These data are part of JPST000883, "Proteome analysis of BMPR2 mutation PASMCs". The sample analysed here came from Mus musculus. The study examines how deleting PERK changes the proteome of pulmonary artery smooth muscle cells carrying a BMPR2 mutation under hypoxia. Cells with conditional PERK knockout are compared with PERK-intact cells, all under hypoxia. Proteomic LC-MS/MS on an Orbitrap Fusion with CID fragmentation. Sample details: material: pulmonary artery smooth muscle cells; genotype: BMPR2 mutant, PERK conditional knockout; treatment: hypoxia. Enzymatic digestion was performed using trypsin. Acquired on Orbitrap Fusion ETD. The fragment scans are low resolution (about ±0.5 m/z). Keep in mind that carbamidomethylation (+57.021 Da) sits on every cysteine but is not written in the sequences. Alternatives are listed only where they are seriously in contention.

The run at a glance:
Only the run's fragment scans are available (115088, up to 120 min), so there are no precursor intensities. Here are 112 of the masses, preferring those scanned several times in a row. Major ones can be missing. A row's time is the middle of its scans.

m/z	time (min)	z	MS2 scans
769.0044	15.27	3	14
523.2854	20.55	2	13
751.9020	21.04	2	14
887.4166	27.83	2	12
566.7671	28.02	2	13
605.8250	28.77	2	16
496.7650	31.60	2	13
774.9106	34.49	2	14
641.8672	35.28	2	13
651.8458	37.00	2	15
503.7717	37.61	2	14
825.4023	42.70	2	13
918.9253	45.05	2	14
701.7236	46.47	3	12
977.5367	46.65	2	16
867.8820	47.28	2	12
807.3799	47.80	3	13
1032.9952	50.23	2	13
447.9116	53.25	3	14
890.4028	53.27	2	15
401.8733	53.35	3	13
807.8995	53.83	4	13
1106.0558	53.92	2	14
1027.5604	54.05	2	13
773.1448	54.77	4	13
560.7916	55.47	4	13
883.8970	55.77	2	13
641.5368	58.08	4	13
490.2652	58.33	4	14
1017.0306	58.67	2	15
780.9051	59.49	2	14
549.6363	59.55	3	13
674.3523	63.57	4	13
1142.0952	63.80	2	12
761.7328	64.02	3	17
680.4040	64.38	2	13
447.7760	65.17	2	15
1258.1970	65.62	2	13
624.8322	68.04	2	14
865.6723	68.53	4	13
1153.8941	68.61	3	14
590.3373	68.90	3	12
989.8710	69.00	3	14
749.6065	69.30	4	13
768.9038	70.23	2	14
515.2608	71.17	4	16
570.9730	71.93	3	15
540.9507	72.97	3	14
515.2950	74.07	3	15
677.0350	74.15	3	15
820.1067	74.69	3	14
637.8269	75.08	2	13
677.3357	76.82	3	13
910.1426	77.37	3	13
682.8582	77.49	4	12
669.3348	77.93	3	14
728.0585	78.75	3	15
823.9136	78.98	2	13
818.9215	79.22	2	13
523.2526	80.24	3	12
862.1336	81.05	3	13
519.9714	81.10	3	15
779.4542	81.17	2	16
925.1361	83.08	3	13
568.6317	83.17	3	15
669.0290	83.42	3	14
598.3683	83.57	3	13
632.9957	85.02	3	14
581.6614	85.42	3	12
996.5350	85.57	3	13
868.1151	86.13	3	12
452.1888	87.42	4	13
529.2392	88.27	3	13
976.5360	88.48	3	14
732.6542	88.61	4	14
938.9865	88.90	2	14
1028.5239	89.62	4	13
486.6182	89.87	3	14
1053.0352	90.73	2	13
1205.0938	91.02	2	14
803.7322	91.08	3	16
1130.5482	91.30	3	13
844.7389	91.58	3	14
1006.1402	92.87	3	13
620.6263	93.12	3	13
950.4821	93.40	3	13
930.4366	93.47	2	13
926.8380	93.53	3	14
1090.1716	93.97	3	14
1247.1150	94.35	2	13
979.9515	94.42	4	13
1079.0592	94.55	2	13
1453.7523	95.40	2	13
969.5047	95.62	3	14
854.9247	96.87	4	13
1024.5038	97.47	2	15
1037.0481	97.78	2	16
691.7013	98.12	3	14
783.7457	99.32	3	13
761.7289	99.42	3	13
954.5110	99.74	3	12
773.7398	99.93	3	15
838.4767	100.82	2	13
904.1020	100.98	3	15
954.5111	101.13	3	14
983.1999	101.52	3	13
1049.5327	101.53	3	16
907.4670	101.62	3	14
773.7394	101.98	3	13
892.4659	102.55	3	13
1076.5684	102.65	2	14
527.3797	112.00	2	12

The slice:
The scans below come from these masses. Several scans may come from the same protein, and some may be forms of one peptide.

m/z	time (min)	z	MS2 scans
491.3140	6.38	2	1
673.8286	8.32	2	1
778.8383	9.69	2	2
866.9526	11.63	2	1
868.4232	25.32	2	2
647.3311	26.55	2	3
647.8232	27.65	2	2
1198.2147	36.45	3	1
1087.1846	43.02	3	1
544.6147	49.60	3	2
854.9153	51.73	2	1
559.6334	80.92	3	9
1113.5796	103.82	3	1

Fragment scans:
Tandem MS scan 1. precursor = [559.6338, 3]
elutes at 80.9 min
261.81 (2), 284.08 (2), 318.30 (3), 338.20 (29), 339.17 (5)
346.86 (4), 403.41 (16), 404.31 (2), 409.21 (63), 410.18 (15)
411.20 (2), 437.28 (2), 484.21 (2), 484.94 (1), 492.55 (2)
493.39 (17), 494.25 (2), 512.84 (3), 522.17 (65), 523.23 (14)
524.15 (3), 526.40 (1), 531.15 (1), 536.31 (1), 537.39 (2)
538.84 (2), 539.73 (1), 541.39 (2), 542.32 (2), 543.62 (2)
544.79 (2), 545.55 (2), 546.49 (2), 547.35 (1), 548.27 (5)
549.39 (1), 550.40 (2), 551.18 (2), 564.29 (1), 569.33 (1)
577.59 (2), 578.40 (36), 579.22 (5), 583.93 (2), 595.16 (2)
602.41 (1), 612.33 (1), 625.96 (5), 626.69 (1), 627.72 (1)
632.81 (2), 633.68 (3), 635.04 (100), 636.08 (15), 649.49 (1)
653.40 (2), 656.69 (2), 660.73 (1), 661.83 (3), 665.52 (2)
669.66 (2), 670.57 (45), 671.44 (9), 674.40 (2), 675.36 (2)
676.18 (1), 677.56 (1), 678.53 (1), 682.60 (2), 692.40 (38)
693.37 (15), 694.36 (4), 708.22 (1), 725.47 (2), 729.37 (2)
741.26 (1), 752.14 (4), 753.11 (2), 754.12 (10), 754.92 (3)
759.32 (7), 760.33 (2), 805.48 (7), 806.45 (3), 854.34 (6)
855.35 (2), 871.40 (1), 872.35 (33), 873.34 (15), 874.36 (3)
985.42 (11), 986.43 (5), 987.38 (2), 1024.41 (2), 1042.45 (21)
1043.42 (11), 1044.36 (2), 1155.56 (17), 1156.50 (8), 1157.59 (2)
Suggested sequence: GLGTDEDAIIGILAYR
Estimated probability: 99%
Labelled peaks:
261.81: y4^2+
318.30: y5^2+
338.20: y2
346.86: y6^2+
403.41: y7^2+
409.21: y3
410.18: y3 iso1
484.21: b10-H2O^2+
493.39: b10^2+
512.84: b11-H2O^2+
522.17: y4
523.23: y4 iso1
578.40: b12^2+
635.04: b13^2+
670.57: b14^2+
674.40: y6-H2O
692.40: y6
693.37: y6 iso1
754.12: y14^2+
759.32: b8
760.33: b8 iso1
805.48: y7
806.45: y7 iso1
854.34: b9-H2O
855.35: b9-H2O iso1
872.35: b9
873.34: b9 iso1
985.42: b10
986.43: b10 iso1
1042.45: b11
1043.42: b11 iso1
1155.56: b12
1156.50: b12 iso1

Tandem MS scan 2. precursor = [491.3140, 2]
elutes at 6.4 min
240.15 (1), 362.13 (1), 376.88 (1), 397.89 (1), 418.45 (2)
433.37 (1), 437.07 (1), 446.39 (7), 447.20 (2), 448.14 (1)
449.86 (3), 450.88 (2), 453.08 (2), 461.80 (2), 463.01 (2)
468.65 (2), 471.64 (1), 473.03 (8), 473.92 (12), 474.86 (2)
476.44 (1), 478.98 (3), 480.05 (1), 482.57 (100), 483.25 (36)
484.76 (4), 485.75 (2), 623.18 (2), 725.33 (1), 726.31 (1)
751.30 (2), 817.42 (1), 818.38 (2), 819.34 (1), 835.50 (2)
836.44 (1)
Suggested sequence: QKIHISKK
Estimated probability: 98%
Labelled peaks:
482.57: parent-H2O^2+
483.25: parent-NH3^2+
818.38: b7-NH3
819.34: b7-NH3 iso1

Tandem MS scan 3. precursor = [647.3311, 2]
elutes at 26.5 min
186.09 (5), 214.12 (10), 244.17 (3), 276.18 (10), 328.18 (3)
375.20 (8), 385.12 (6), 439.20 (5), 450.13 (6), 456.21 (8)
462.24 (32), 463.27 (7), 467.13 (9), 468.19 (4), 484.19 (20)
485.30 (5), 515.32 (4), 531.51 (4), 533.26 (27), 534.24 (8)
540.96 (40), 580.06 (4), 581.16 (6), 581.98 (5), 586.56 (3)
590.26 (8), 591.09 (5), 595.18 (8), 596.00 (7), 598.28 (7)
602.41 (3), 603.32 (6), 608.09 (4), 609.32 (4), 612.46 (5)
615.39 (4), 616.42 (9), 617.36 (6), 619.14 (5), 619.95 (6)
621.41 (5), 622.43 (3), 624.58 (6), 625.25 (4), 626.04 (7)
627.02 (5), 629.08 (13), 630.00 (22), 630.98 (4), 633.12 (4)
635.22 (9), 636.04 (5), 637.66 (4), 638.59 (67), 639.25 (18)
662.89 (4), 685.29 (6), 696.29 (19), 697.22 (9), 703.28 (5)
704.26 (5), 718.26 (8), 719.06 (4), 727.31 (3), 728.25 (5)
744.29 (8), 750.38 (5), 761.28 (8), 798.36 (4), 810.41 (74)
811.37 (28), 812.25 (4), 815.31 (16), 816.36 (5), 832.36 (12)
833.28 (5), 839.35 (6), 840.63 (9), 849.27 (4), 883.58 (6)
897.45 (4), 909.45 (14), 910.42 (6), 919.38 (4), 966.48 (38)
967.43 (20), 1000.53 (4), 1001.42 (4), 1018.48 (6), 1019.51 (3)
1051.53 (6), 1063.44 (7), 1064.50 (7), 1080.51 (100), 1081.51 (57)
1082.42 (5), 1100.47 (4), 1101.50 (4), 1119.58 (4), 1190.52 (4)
Suggested sequence: NVNGVNYASVTR
Estimated probability: 99%
Labelled peaks:
186.09: a2
214.12: b2
276.18: y2
328.18: b3
375.20: y3
385.12: b4
456.21: a5
462.24: y4
463.27: y4 iso1
467.13: b5-NH3
484.19: b5
485.30: b5 iso1
515.32: y5-H2O
533.26: y5
534.24: y5 iso1
540.96: y10^2+
598.28: b6
638.59: parent-H2O^2+
639.25: parent-NH3^2+
696.29: y6
697.22: y6 iso1
744.29: b7-NH3
761.28: b7
810.41: y7
811.37: y7 iso1
815.31: b8-NH3
816.36: b8-NH3 iso1
832.36: b8
833.28: b8 iso1
909.45: y8
910.42: y8 iso1
919.38: b9
966.48: y9
967.43: y9 iso1
1000.53: b10-H2O
1001.42: b10-NH3
1018.48: b10
1019.51: b10 iso1
1063.44: y10-NH3
1080.51: y10
1081.51: y10 iso1
1101.50: b11-H2O
1119.58: b11

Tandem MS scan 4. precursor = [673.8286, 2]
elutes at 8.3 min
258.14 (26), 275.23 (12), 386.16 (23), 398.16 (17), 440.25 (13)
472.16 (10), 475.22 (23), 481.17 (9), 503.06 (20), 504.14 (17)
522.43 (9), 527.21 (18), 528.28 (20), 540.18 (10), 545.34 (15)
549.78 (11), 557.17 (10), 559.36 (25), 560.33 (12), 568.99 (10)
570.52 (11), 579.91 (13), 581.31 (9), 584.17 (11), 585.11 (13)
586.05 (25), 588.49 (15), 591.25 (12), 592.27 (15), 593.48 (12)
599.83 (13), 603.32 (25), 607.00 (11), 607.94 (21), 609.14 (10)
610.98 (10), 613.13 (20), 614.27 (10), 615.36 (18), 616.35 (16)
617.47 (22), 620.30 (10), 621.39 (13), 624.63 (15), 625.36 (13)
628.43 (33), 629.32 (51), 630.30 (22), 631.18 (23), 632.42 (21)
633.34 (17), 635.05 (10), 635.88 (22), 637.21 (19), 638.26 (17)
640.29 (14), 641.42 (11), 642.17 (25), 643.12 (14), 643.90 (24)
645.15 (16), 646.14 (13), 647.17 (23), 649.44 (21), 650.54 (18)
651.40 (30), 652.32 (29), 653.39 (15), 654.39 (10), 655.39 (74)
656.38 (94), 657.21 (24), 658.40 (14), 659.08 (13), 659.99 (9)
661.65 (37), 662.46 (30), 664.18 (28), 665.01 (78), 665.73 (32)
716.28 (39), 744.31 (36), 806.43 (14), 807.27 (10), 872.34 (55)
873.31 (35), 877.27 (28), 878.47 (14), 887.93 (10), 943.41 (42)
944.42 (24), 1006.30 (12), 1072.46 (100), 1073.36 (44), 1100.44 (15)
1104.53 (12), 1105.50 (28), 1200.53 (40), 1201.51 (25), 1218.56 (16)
Suggested sequence: GRCEQLQAEQK
Estimated probability: 99%
Labelled peaks:
258.14: y2-NH3
275.23: y2
386.16: y3-H2O
475.22: y4
503.06: b4
603.32: y5
631.18: b5
665.01: parent-H2O^2+
716.28: y6
744.31: b6
872.34: b7
873.31: b7 iso1
943.41: b8
944.42: b8 iso1
1072.46: b9
1073.36: b9 iso1
1200.53: b10
1201.51: b10 iso1

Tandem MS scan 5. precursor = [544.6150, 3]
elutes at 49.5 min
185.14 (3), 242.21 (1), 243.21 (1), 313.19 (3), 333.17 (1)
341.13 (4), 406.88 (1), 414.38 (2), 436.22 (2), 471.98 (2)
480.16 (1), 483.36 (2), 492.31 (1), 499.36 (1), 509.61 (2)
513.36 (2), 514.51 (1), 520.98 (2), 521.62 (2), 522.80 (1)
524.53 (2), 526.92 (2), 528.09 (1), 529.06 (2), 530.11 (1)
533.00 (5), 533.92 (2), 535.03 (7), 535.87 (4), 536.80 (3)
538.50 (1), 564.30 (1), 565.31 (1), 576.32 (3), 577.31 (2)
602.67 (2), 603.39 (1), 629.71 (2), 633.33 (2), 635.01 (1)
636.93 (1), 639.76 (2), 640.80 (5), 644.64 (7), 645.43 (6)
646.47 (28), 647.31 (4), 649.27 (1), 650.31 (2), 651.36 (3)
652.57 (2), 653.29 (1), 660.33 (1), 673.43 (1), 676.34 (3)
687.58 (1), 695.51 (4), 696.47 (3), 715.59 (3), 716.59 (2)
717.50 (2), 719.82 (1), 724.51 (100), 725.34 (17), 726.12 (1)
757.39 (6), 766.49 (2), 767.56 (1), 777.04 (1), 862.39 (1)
Suggested sequence: ALKAVSDWIDEQEK
Estimated probability: 80%
Alternative assignments: another sequence or form - 20%
Labelled peaks:
185.14: b2
313.19: b3
436.22: b8^2+
724.51: y12^2+

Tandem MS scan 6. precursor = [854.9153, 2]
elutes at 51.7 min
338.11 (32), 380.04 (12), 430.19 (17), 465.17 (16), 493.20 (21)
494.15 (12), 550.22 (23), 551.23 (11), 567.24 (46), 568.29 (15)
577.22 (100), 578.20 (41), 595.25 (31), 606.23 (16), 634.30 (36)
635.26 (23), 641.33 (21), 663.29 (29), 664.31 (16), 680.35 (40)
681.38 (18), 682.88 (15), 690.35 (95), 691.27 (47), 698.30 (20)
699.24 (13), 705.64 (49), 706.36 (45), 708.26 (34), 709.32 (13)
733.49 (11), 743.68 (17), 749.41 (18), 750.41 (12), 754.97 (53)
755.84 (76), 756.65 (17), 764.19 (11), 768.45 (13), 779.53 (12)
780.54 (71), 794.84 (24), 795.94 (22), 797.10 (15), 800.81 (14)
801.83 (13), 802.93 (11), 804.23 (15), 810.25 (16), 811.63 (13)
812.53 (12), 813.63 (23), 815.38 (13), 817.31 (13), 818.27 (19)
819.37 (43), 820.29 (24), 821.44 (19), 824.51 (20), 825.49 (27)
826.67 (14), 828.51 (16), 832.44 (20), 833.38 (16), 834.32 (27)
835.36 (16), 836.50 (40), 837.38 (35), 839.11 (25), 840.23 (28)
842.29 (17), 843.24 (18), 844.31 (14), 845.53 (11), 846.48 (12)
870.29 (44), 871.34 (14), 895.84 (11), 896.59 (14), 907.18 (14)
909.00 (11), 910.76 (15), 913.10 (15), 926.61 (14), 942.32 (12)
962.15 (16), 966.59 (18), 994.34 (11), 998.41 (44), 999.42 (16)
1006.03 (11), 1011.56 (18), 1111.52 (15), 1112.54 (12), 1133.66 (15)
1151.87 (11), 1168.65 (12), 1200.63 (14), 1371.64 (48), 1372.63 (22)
Suggested sequence: SLYSFIKGDTSGDYR
Estimated probability: 99%
Labelled peaks:
338.11: y2
493.20: y4-NH3
698.30: y6
754.97: y13^2+
870.29: y8
871.34: y8 iso1
896.59: b8
998.41: y9
999.42: y9 iso1
1011.56: b9
1111.52: y10
1371.64: b13
1372.63: b13 iso1

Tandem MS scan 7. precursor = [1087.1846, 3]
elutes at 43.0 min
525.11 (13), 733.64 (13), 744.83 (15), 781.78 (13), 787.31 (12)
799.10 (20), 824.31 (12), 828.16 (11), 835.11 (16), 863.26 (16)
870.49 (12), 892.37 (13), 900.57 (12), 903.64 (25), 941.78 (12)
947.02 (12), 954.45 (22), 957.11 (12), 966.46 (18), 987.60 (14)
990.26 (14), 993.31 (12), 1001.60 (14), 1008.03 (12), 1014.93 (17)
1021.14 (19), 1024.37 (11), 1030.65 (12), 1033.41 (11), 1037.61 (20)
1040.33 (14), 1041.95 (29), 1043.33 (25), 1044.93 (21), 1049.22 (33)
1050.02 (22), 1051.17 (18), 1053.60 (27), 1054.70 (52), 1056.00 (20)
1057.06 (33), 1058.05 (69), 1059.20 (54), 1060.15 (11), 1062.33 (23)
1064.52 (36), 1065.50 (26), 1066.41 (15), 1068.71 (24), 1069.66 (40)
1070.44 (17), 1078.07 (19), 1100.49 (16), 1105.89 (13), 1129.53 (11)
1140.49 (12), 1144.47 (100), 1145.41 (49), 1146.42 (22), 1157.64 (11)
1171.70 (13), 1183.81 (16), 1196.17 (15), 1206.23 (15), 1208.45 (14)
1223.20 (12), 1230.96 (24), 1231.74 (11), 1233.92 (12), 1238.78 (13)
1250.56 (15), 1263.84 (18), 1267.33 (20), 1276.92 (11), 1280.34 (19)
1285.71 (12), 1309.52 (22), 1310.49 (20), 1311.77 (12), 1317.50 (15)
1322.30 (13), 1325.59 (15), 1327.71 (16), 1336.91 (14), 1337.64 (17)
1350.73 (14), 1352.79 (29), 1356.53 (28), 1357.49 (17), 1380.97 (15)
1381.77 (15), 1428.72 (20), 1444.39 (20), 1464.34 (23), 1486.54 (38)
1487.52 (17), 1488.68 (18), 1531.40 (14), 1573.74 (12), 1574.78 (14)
Suggested sequence: TPSSDVLVFDYTKHPSKPDPSGECN(+0.98)PDLR
Estimated probability: 80%
Alternative assignments: another sequence or form - 20%
Labelled peaks:
1049.22: b19-H2O^2+
1058.05: b19^2+
1157.64: y20^2+
1325.59: b12
1380.97: b25^2+
1444.39: y25^2+
1486.54: b27^2+
1531.40: y27^2+

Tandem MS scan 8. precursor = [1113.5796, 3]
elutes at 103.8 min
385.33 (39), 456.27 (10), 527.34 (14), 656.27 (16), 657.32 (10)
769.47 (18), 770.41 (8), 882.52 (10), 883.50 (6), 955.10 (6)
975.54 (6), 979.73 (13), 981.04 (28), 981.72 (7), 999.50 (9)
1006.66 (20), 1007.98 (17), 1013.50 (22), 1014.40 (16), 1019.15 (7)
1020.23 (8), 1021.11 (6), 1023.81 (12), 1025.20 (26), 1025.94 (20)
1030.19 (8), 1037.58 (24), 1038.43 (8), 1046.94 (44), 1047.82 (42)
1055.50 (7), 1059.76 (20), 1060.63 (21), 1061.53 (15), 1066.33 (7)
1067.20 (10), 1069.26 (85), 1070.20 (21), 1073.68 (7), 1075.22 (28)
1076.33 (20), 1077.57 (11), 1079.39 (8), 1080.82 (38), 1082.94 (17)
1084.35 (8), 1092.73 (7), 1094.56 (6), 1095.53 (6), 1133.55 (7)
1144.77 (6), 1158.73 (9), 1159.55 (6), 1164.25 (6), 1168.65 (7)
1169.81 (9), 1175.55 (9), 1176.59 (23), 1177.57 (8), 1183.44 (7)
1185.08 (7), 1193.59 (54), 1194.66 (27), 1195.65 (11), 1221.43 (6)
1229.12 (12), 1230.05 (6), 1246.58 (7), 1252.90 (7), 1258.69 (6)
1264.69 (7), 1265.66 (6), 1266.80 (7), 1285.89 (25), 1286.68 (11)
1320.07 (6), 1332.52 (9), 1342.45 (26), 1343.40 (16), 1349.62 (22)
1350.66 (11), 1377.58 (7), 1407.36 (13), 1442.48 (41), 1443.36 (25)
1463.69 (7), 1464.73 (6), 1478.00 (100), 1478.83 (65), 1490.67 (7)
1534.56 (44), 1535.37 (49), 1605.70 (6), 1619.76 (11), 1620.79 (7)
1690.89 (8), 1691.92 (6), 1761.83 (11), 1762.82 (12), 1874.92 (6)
Suggested sequence: SNLINEYFLVGVTEELEDFIMLLEAALPR
Estimated probability: 90%
Labelled peaks:
385.33: y3 or y7^2+
456.27: y4
527.34: y5
656.27: y6
769.47: y7
770.41: y7 iso1
882.52: y8
883.50: y8 iso1
1013.50: y9
1014.40: y9 iso1
1073.68: y19^2+
1094.56: b9
1175.55: b10-H2O
1176.59: b10-NH3
1177.57: b10-NH3 iso1
1193.59: b10
1194.66: b10 iso1
1229.12: b21^2+
1285.89: b22^2+
1332.52: b12-NH3
1342.45: b23^2+
1349.62: b12
1350.66: b12 iso1
1442.48: b25^2+
1478.00: b26^2+
1534.56: b27^2+

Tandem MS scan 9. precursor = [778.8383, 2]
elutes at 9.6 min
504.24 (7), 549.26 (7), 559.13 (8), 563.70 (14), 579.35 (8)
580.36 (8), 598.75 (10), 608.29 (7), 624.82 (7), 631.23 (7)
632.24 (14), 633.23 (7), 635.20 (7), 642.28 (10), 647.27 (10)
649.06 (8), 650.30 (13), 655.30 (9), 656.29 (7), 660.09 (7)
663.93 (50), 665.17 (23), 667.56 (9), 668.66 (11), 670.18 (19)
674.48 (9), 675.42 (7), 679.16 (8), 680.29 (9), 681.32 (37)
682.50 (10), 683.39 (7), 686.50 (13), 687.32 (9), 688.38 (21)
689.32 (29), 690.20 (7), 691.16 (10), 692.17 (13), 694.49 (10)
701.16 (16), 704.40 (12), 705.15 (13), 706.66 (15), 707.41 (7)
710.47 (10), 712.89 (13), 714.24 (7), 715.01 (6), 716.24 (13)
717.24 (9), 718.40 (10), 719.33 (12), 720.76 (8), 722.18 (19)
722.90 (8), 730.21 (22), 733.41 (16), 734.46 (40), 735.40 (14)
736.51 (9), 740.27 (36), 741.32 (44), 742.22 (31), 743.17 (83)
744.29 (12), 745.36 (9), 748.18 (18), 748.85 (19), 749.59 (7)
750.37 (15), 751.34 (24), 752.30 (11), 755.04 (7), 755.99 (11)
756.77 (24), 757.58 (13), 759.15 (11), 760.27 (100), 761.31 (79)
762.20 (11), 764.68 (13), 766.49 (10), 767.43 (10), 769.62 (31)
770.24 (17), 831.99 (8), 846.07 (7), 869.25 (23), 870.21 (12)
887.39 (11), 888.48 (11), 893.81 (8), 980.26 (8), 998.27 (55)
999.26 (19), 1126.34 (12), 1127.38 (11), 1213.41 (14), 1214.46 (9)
Suggested sequence: TELSKEECCSTGR
Estimated probability: 99%
Labelled peaks:
559.13: b5
663.93: y11^2+
688.38: b6
740.27: y6
769.62: parent-H2O^2+
869.25: y7
870.21: y7 iso1
998.27: y8
999.26: y8 iso1
1126.34: y9
1127.38: y9 iso1
1213.41: y10
1214.46: y10 iso1

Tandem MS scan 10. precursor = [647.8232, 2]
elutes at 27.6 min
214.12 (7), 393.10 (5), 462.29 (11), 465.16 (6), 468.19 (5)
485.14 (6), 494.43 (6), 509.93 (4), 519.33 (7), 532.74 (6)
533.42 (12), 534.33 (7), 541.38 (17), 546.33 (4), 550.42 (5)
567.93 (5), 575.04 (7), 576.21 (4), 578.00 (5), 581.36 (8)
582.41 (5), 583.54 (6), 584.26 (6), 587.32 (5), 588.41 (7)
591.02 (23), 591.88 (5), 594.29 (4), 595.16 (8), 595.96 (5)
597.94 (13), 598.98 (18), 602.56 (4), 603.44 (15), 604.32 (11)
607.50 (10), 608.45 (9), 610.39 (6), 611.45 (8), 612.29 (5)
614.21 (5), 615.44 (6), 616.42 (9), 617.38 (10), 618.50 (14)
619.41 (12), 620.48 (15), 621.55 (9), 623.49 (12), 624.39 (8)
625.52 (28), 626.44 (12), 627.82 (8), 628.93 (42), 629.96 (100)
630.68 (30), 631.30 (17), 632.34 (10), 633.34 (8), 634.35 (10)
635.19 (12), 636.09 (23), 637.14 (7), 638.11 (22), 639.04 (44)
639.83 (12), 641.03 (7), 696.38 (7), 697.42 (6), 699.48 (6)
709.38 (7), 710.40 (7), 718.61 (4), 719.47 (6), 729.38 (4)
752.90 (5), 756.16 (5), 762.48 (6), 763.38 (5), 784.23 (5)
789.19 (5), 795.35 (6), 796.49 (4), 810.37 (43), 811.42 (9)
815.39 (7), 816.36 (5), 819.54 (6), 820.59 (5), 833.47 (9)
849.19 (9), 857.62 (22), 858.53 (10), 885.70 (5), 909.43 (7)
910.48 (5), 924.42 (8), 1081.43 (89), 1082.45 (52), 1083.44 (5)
Compared with scan 3, the neutral mass is about 0.98 Da heavier. The peaks in common include that scan's b2, y4, y5, y6, y7, y8 and y10^2+.
Suggested sequence: NVN(+0.98)GVNYASVTR
Estimated probability: 99%
Labelled peaks:
214.12: b2
462.29: y4
468.19: b5-NH3
485.14: b5
533.42: y5
541.38: y10^2+
581.36: b6-H2O
591.02: y11^2+
639.04: parent-H2O^2+
696.38: y6
810.37: y7
811.42: y7 iso1
815.39: b8-H2O
833.47: b8
909.43: y8
910.48: y8 iso1
1081.43: y10
1082.45: y10 iso1

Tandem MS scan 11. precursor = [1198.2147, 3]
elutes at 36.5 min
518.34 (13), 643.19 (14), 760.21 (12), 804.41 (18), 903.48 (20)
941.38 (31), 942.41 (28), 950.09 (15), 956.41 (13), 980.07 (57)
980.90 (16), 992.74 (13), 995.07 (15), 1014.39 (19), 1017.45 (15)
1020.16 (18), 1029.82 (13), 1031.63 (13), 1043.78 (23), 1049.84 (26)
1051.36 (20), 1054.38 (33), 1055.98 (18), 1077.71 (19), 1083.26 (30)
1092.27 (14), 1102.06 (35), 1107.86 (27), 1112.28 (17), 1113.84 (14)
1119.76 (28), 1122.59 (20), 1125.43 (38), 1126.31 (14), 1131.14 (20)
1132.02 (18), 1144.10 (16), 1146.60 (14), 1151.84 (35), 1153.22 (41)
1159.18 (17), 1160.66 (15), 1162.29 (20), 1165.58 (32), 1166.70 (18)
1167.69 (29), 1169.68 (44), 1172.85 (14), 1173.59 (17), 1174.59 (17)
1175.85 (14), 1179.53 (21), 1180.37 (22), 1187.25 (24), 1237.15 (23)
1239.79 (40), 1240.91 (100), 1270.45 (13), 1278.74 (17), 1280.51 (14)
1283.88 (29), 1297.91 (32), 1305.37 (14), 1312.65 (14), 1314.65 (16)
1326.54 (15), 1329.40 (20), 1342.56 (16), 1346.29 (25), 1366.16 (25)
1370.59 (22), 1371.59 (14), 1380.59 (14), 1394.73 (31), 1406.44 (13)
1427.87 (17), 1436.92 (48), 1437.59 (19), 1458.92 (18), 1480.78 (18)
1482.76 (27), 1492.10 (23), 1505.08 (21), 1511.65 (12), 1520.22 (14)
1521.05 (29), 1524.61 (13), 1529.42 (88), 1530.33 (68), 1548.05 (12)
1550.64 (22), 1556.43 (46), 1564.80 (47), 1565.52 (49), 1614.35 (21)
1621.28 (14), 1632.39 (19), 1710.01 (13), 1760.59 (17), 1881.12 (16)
Suggested sequence: NSYVAGQYDDAASYKHLNSHMNALHQGMQANR isolated at M+1
Estimated probability: 65%
Alternative assignments: NSYVAGQYDDAASYKHLN(+0.98)SHMNALHQGMQANR - 30%
Either deamidation, or the instrument picked a heavier isotope.
Labelled peaks for the leading candidate:
804.41: y7
941.38: y8
980.07: y17^2+
1043.78: y28^3+ or y18^2+
1054.38: y9
1102.06: b30^3+
1125.43: y10 or y19^2+
1239.79: y22^2+ or y11
1297.91: y23^2+
1342.56: b13
1370.59: y12
1371.59: y12 iso1
1394.73: b25^2+
1436.92: y25^2+
1458.92: b26^2+
1529.42: y27^2+
1564.80: y28^2+
1614.35: y29^2+

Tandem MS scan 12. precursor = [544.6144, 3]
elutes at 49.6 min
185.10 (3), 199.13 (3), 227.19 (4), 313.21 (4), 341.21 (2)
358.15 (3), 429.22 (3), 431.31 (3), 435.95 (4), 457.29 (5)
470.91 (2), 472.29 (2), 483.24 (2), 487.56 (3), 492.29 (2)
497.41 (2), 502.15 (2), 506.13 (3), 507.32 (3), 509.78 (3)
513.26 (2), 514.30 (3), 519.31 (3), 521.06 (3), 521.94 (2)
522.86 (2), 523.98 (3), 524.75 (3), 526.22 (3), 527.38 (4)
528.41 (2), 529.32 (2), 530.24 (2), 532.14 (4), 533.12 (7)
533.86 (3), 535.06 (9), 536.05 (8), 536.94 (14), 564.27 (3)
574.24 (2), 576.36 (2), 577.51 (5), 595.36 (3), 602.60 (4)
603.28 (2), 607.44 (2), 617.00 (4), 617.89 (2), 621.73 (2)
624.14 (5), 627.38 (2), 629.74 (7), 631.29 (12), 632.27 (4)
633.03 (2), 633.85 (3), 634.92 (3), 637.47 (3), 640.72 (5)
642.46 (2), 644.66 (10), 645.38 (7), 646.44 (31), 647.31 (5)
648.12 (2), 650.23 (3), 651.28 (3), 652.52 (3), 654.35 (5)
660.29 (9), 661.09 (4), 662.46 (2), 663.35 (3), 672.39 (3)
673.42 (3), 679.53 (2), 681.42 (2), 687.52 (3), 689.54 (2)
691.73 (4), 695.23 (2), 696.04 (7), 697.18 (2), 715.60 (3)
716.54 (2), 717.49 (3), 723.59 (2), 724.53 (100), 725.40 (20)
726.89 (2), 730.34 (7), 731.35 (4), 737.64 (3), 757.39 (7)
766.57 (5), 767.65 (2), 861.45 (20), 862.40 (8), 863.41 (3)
Suggested sequence: ALKAVSDWIDEQEK
Estimated probability: 85%
Alternative assignments: another sequence or form - 15%
Labelled peaks:
185.10: b2
313.21: b3
631.29: y5-NH3
632.27: y5-NH3 iso1
660.29: y11^2+
724.53: y12^2+

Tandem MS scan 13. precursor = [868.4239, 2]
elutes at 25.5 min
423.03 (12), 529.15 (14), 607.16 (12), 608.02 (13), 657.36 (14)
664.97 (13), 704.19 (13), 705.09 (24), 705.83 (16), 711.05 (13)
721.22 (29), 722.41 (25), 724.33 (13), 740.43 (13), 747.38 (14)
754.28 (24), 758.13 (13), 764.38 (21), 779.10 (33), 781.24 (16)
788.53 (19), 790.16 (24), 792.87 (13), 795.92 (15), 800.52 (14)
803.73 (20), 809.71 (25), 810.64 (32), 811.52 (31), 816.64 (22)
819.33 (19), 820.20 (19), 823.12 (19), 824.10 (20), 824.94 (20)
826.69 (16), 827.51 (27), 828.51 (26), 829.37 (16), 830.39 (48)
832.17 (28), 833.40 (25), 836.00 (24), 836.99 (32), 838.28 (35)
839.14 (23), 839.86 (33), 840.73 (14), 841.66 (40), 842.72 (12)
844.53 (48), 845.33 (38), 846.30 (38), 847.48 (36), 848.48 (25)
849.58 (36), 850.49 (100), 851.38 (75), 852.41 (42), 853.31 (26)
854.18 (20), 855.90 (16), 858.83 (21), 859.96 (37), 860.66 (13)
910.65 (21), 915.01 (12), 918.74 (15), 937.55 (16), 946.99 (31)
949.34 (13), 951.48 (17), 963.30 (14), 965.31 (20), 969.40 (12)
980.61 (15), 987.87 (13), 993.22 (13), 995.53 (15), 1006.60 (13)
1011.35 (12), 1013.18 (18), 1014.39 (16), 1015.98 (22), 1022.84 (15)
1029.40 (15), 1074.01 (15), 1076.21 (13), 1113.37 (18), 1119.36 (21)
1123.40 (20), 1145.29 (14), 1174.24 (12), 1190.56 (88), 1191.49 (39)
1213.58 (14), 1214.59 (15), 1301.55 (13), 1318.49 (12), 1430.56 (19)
Suggested sequence: CKEQPELEVQYQGK
Estimated probability: 95%
Labelled peaks:
529.15: b4-NH3
754.28: b6-H2O
788.53: y13^2+
851.38: y7
852.41: y7 iso1
1190.56: y10
1191.49: y10 iso1
1318.49: y11

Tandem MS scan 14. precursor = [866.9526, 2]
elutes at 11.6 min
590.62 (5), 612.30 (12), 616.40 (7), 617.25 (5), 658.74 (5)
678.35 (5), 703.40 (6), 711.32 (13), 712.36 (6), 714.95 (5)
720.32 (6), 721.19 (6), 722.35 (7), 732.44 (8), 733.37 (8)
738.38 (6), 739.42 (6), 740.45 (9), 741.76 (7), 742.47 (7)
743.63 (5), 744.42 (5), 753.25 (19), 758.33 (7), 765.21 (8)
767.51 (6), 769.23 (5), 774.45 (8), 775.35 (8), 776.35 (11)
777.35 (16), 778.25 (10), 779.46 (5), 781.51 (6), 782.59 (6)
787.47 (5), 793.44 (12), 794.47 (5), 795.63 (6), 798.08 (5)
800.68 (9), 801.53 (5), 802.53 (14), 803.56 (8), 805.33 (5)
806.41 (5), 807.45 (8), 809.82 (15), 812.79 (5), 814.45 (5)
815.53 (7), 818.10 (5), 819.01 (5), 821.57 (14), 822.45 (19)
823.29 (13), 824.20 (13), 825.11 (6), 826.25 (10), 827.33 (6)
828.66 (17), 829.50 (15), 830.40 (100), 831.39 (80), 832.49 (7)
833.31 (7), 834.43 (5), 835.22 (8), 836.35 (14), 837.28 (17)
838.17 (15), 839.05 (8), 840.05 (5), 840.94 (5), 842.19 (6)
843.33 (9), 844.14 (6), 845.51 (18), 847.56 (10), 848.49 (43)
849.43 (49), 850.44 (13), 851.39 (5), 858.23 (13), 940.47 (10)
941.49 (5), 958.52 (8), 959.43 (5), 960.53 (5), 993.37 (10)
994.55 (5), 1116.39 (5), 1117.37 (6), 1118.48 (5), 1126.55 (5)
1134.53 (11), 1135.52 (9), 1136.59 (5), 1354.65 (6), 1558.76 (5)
Suggested sequence: HLKVEADAEKPGPADR
Estimated probability: 90%
Labelled peaks:
612.30: y6
678.35: b6
740.45: y7
776.35: b7-NH3
793.44: b7
794.47: b7 iso1
847.56: b8-NH3
858.23: parent-H2O^2+
940.47: y9
941.49: y9 iso1
993.37: b9
994.55: b9 iso1
1126.55: y11
1558.76: b15

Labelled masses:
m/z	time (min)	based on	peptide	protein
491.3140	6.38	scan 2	QKIHISKK	Rpl10 (or a close relative)
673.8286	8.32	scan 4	GRCEQLQAEQK	Tax1bp1
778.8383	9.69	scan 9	TELSKEECCSTGR	Fst
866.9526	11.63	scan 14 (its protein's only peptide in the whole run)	HLKVEADAEKPGPADR	Arhgef1 (rests on one peptide)
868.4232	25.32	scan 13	CKEQPELEVQYQGK	Fst
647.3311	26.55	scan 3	NVNGVNYASVTR	Ctsz
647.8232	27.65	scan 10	NVN(+0.98)GVNYASVTR	Ctsz
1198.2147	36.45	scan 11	NSYVAGQYDDAASYKHLNSHMNALHQGMQANR isolated at M+1 (uncertain)	G6pdx
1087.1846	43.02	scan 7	TPSSDVLVFDYTKHPSKPDPSGECN(+0.98)PDLR (uncertain)	Rbbp4, if the peptide is right
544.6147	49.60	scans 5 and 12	ALKAVSDWIDEQEK	Ilf3
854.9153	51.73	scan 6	SLYSFIKGDTSGDYR	Anxa4
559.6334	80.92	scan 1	GLGTDEDAIIGILAYR	Anxa4
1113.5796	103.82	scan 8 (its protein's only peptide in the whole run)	SNLINEYFLVGVTEELEDFIMLLEAALPR	Hs2st1 (rests on one peptide)

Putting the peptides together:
- Scans 1 and 6: 2 peptides of Annexin A4 (Anxa4, P97429). These scans cover residues 29-44 and 294-308 of its 319 residues.
- Scans 9 and 13: 2 peptides of Follistatin (Fst, P47931). These scans cover residues 48-60 and 150-163 of its 344 residues.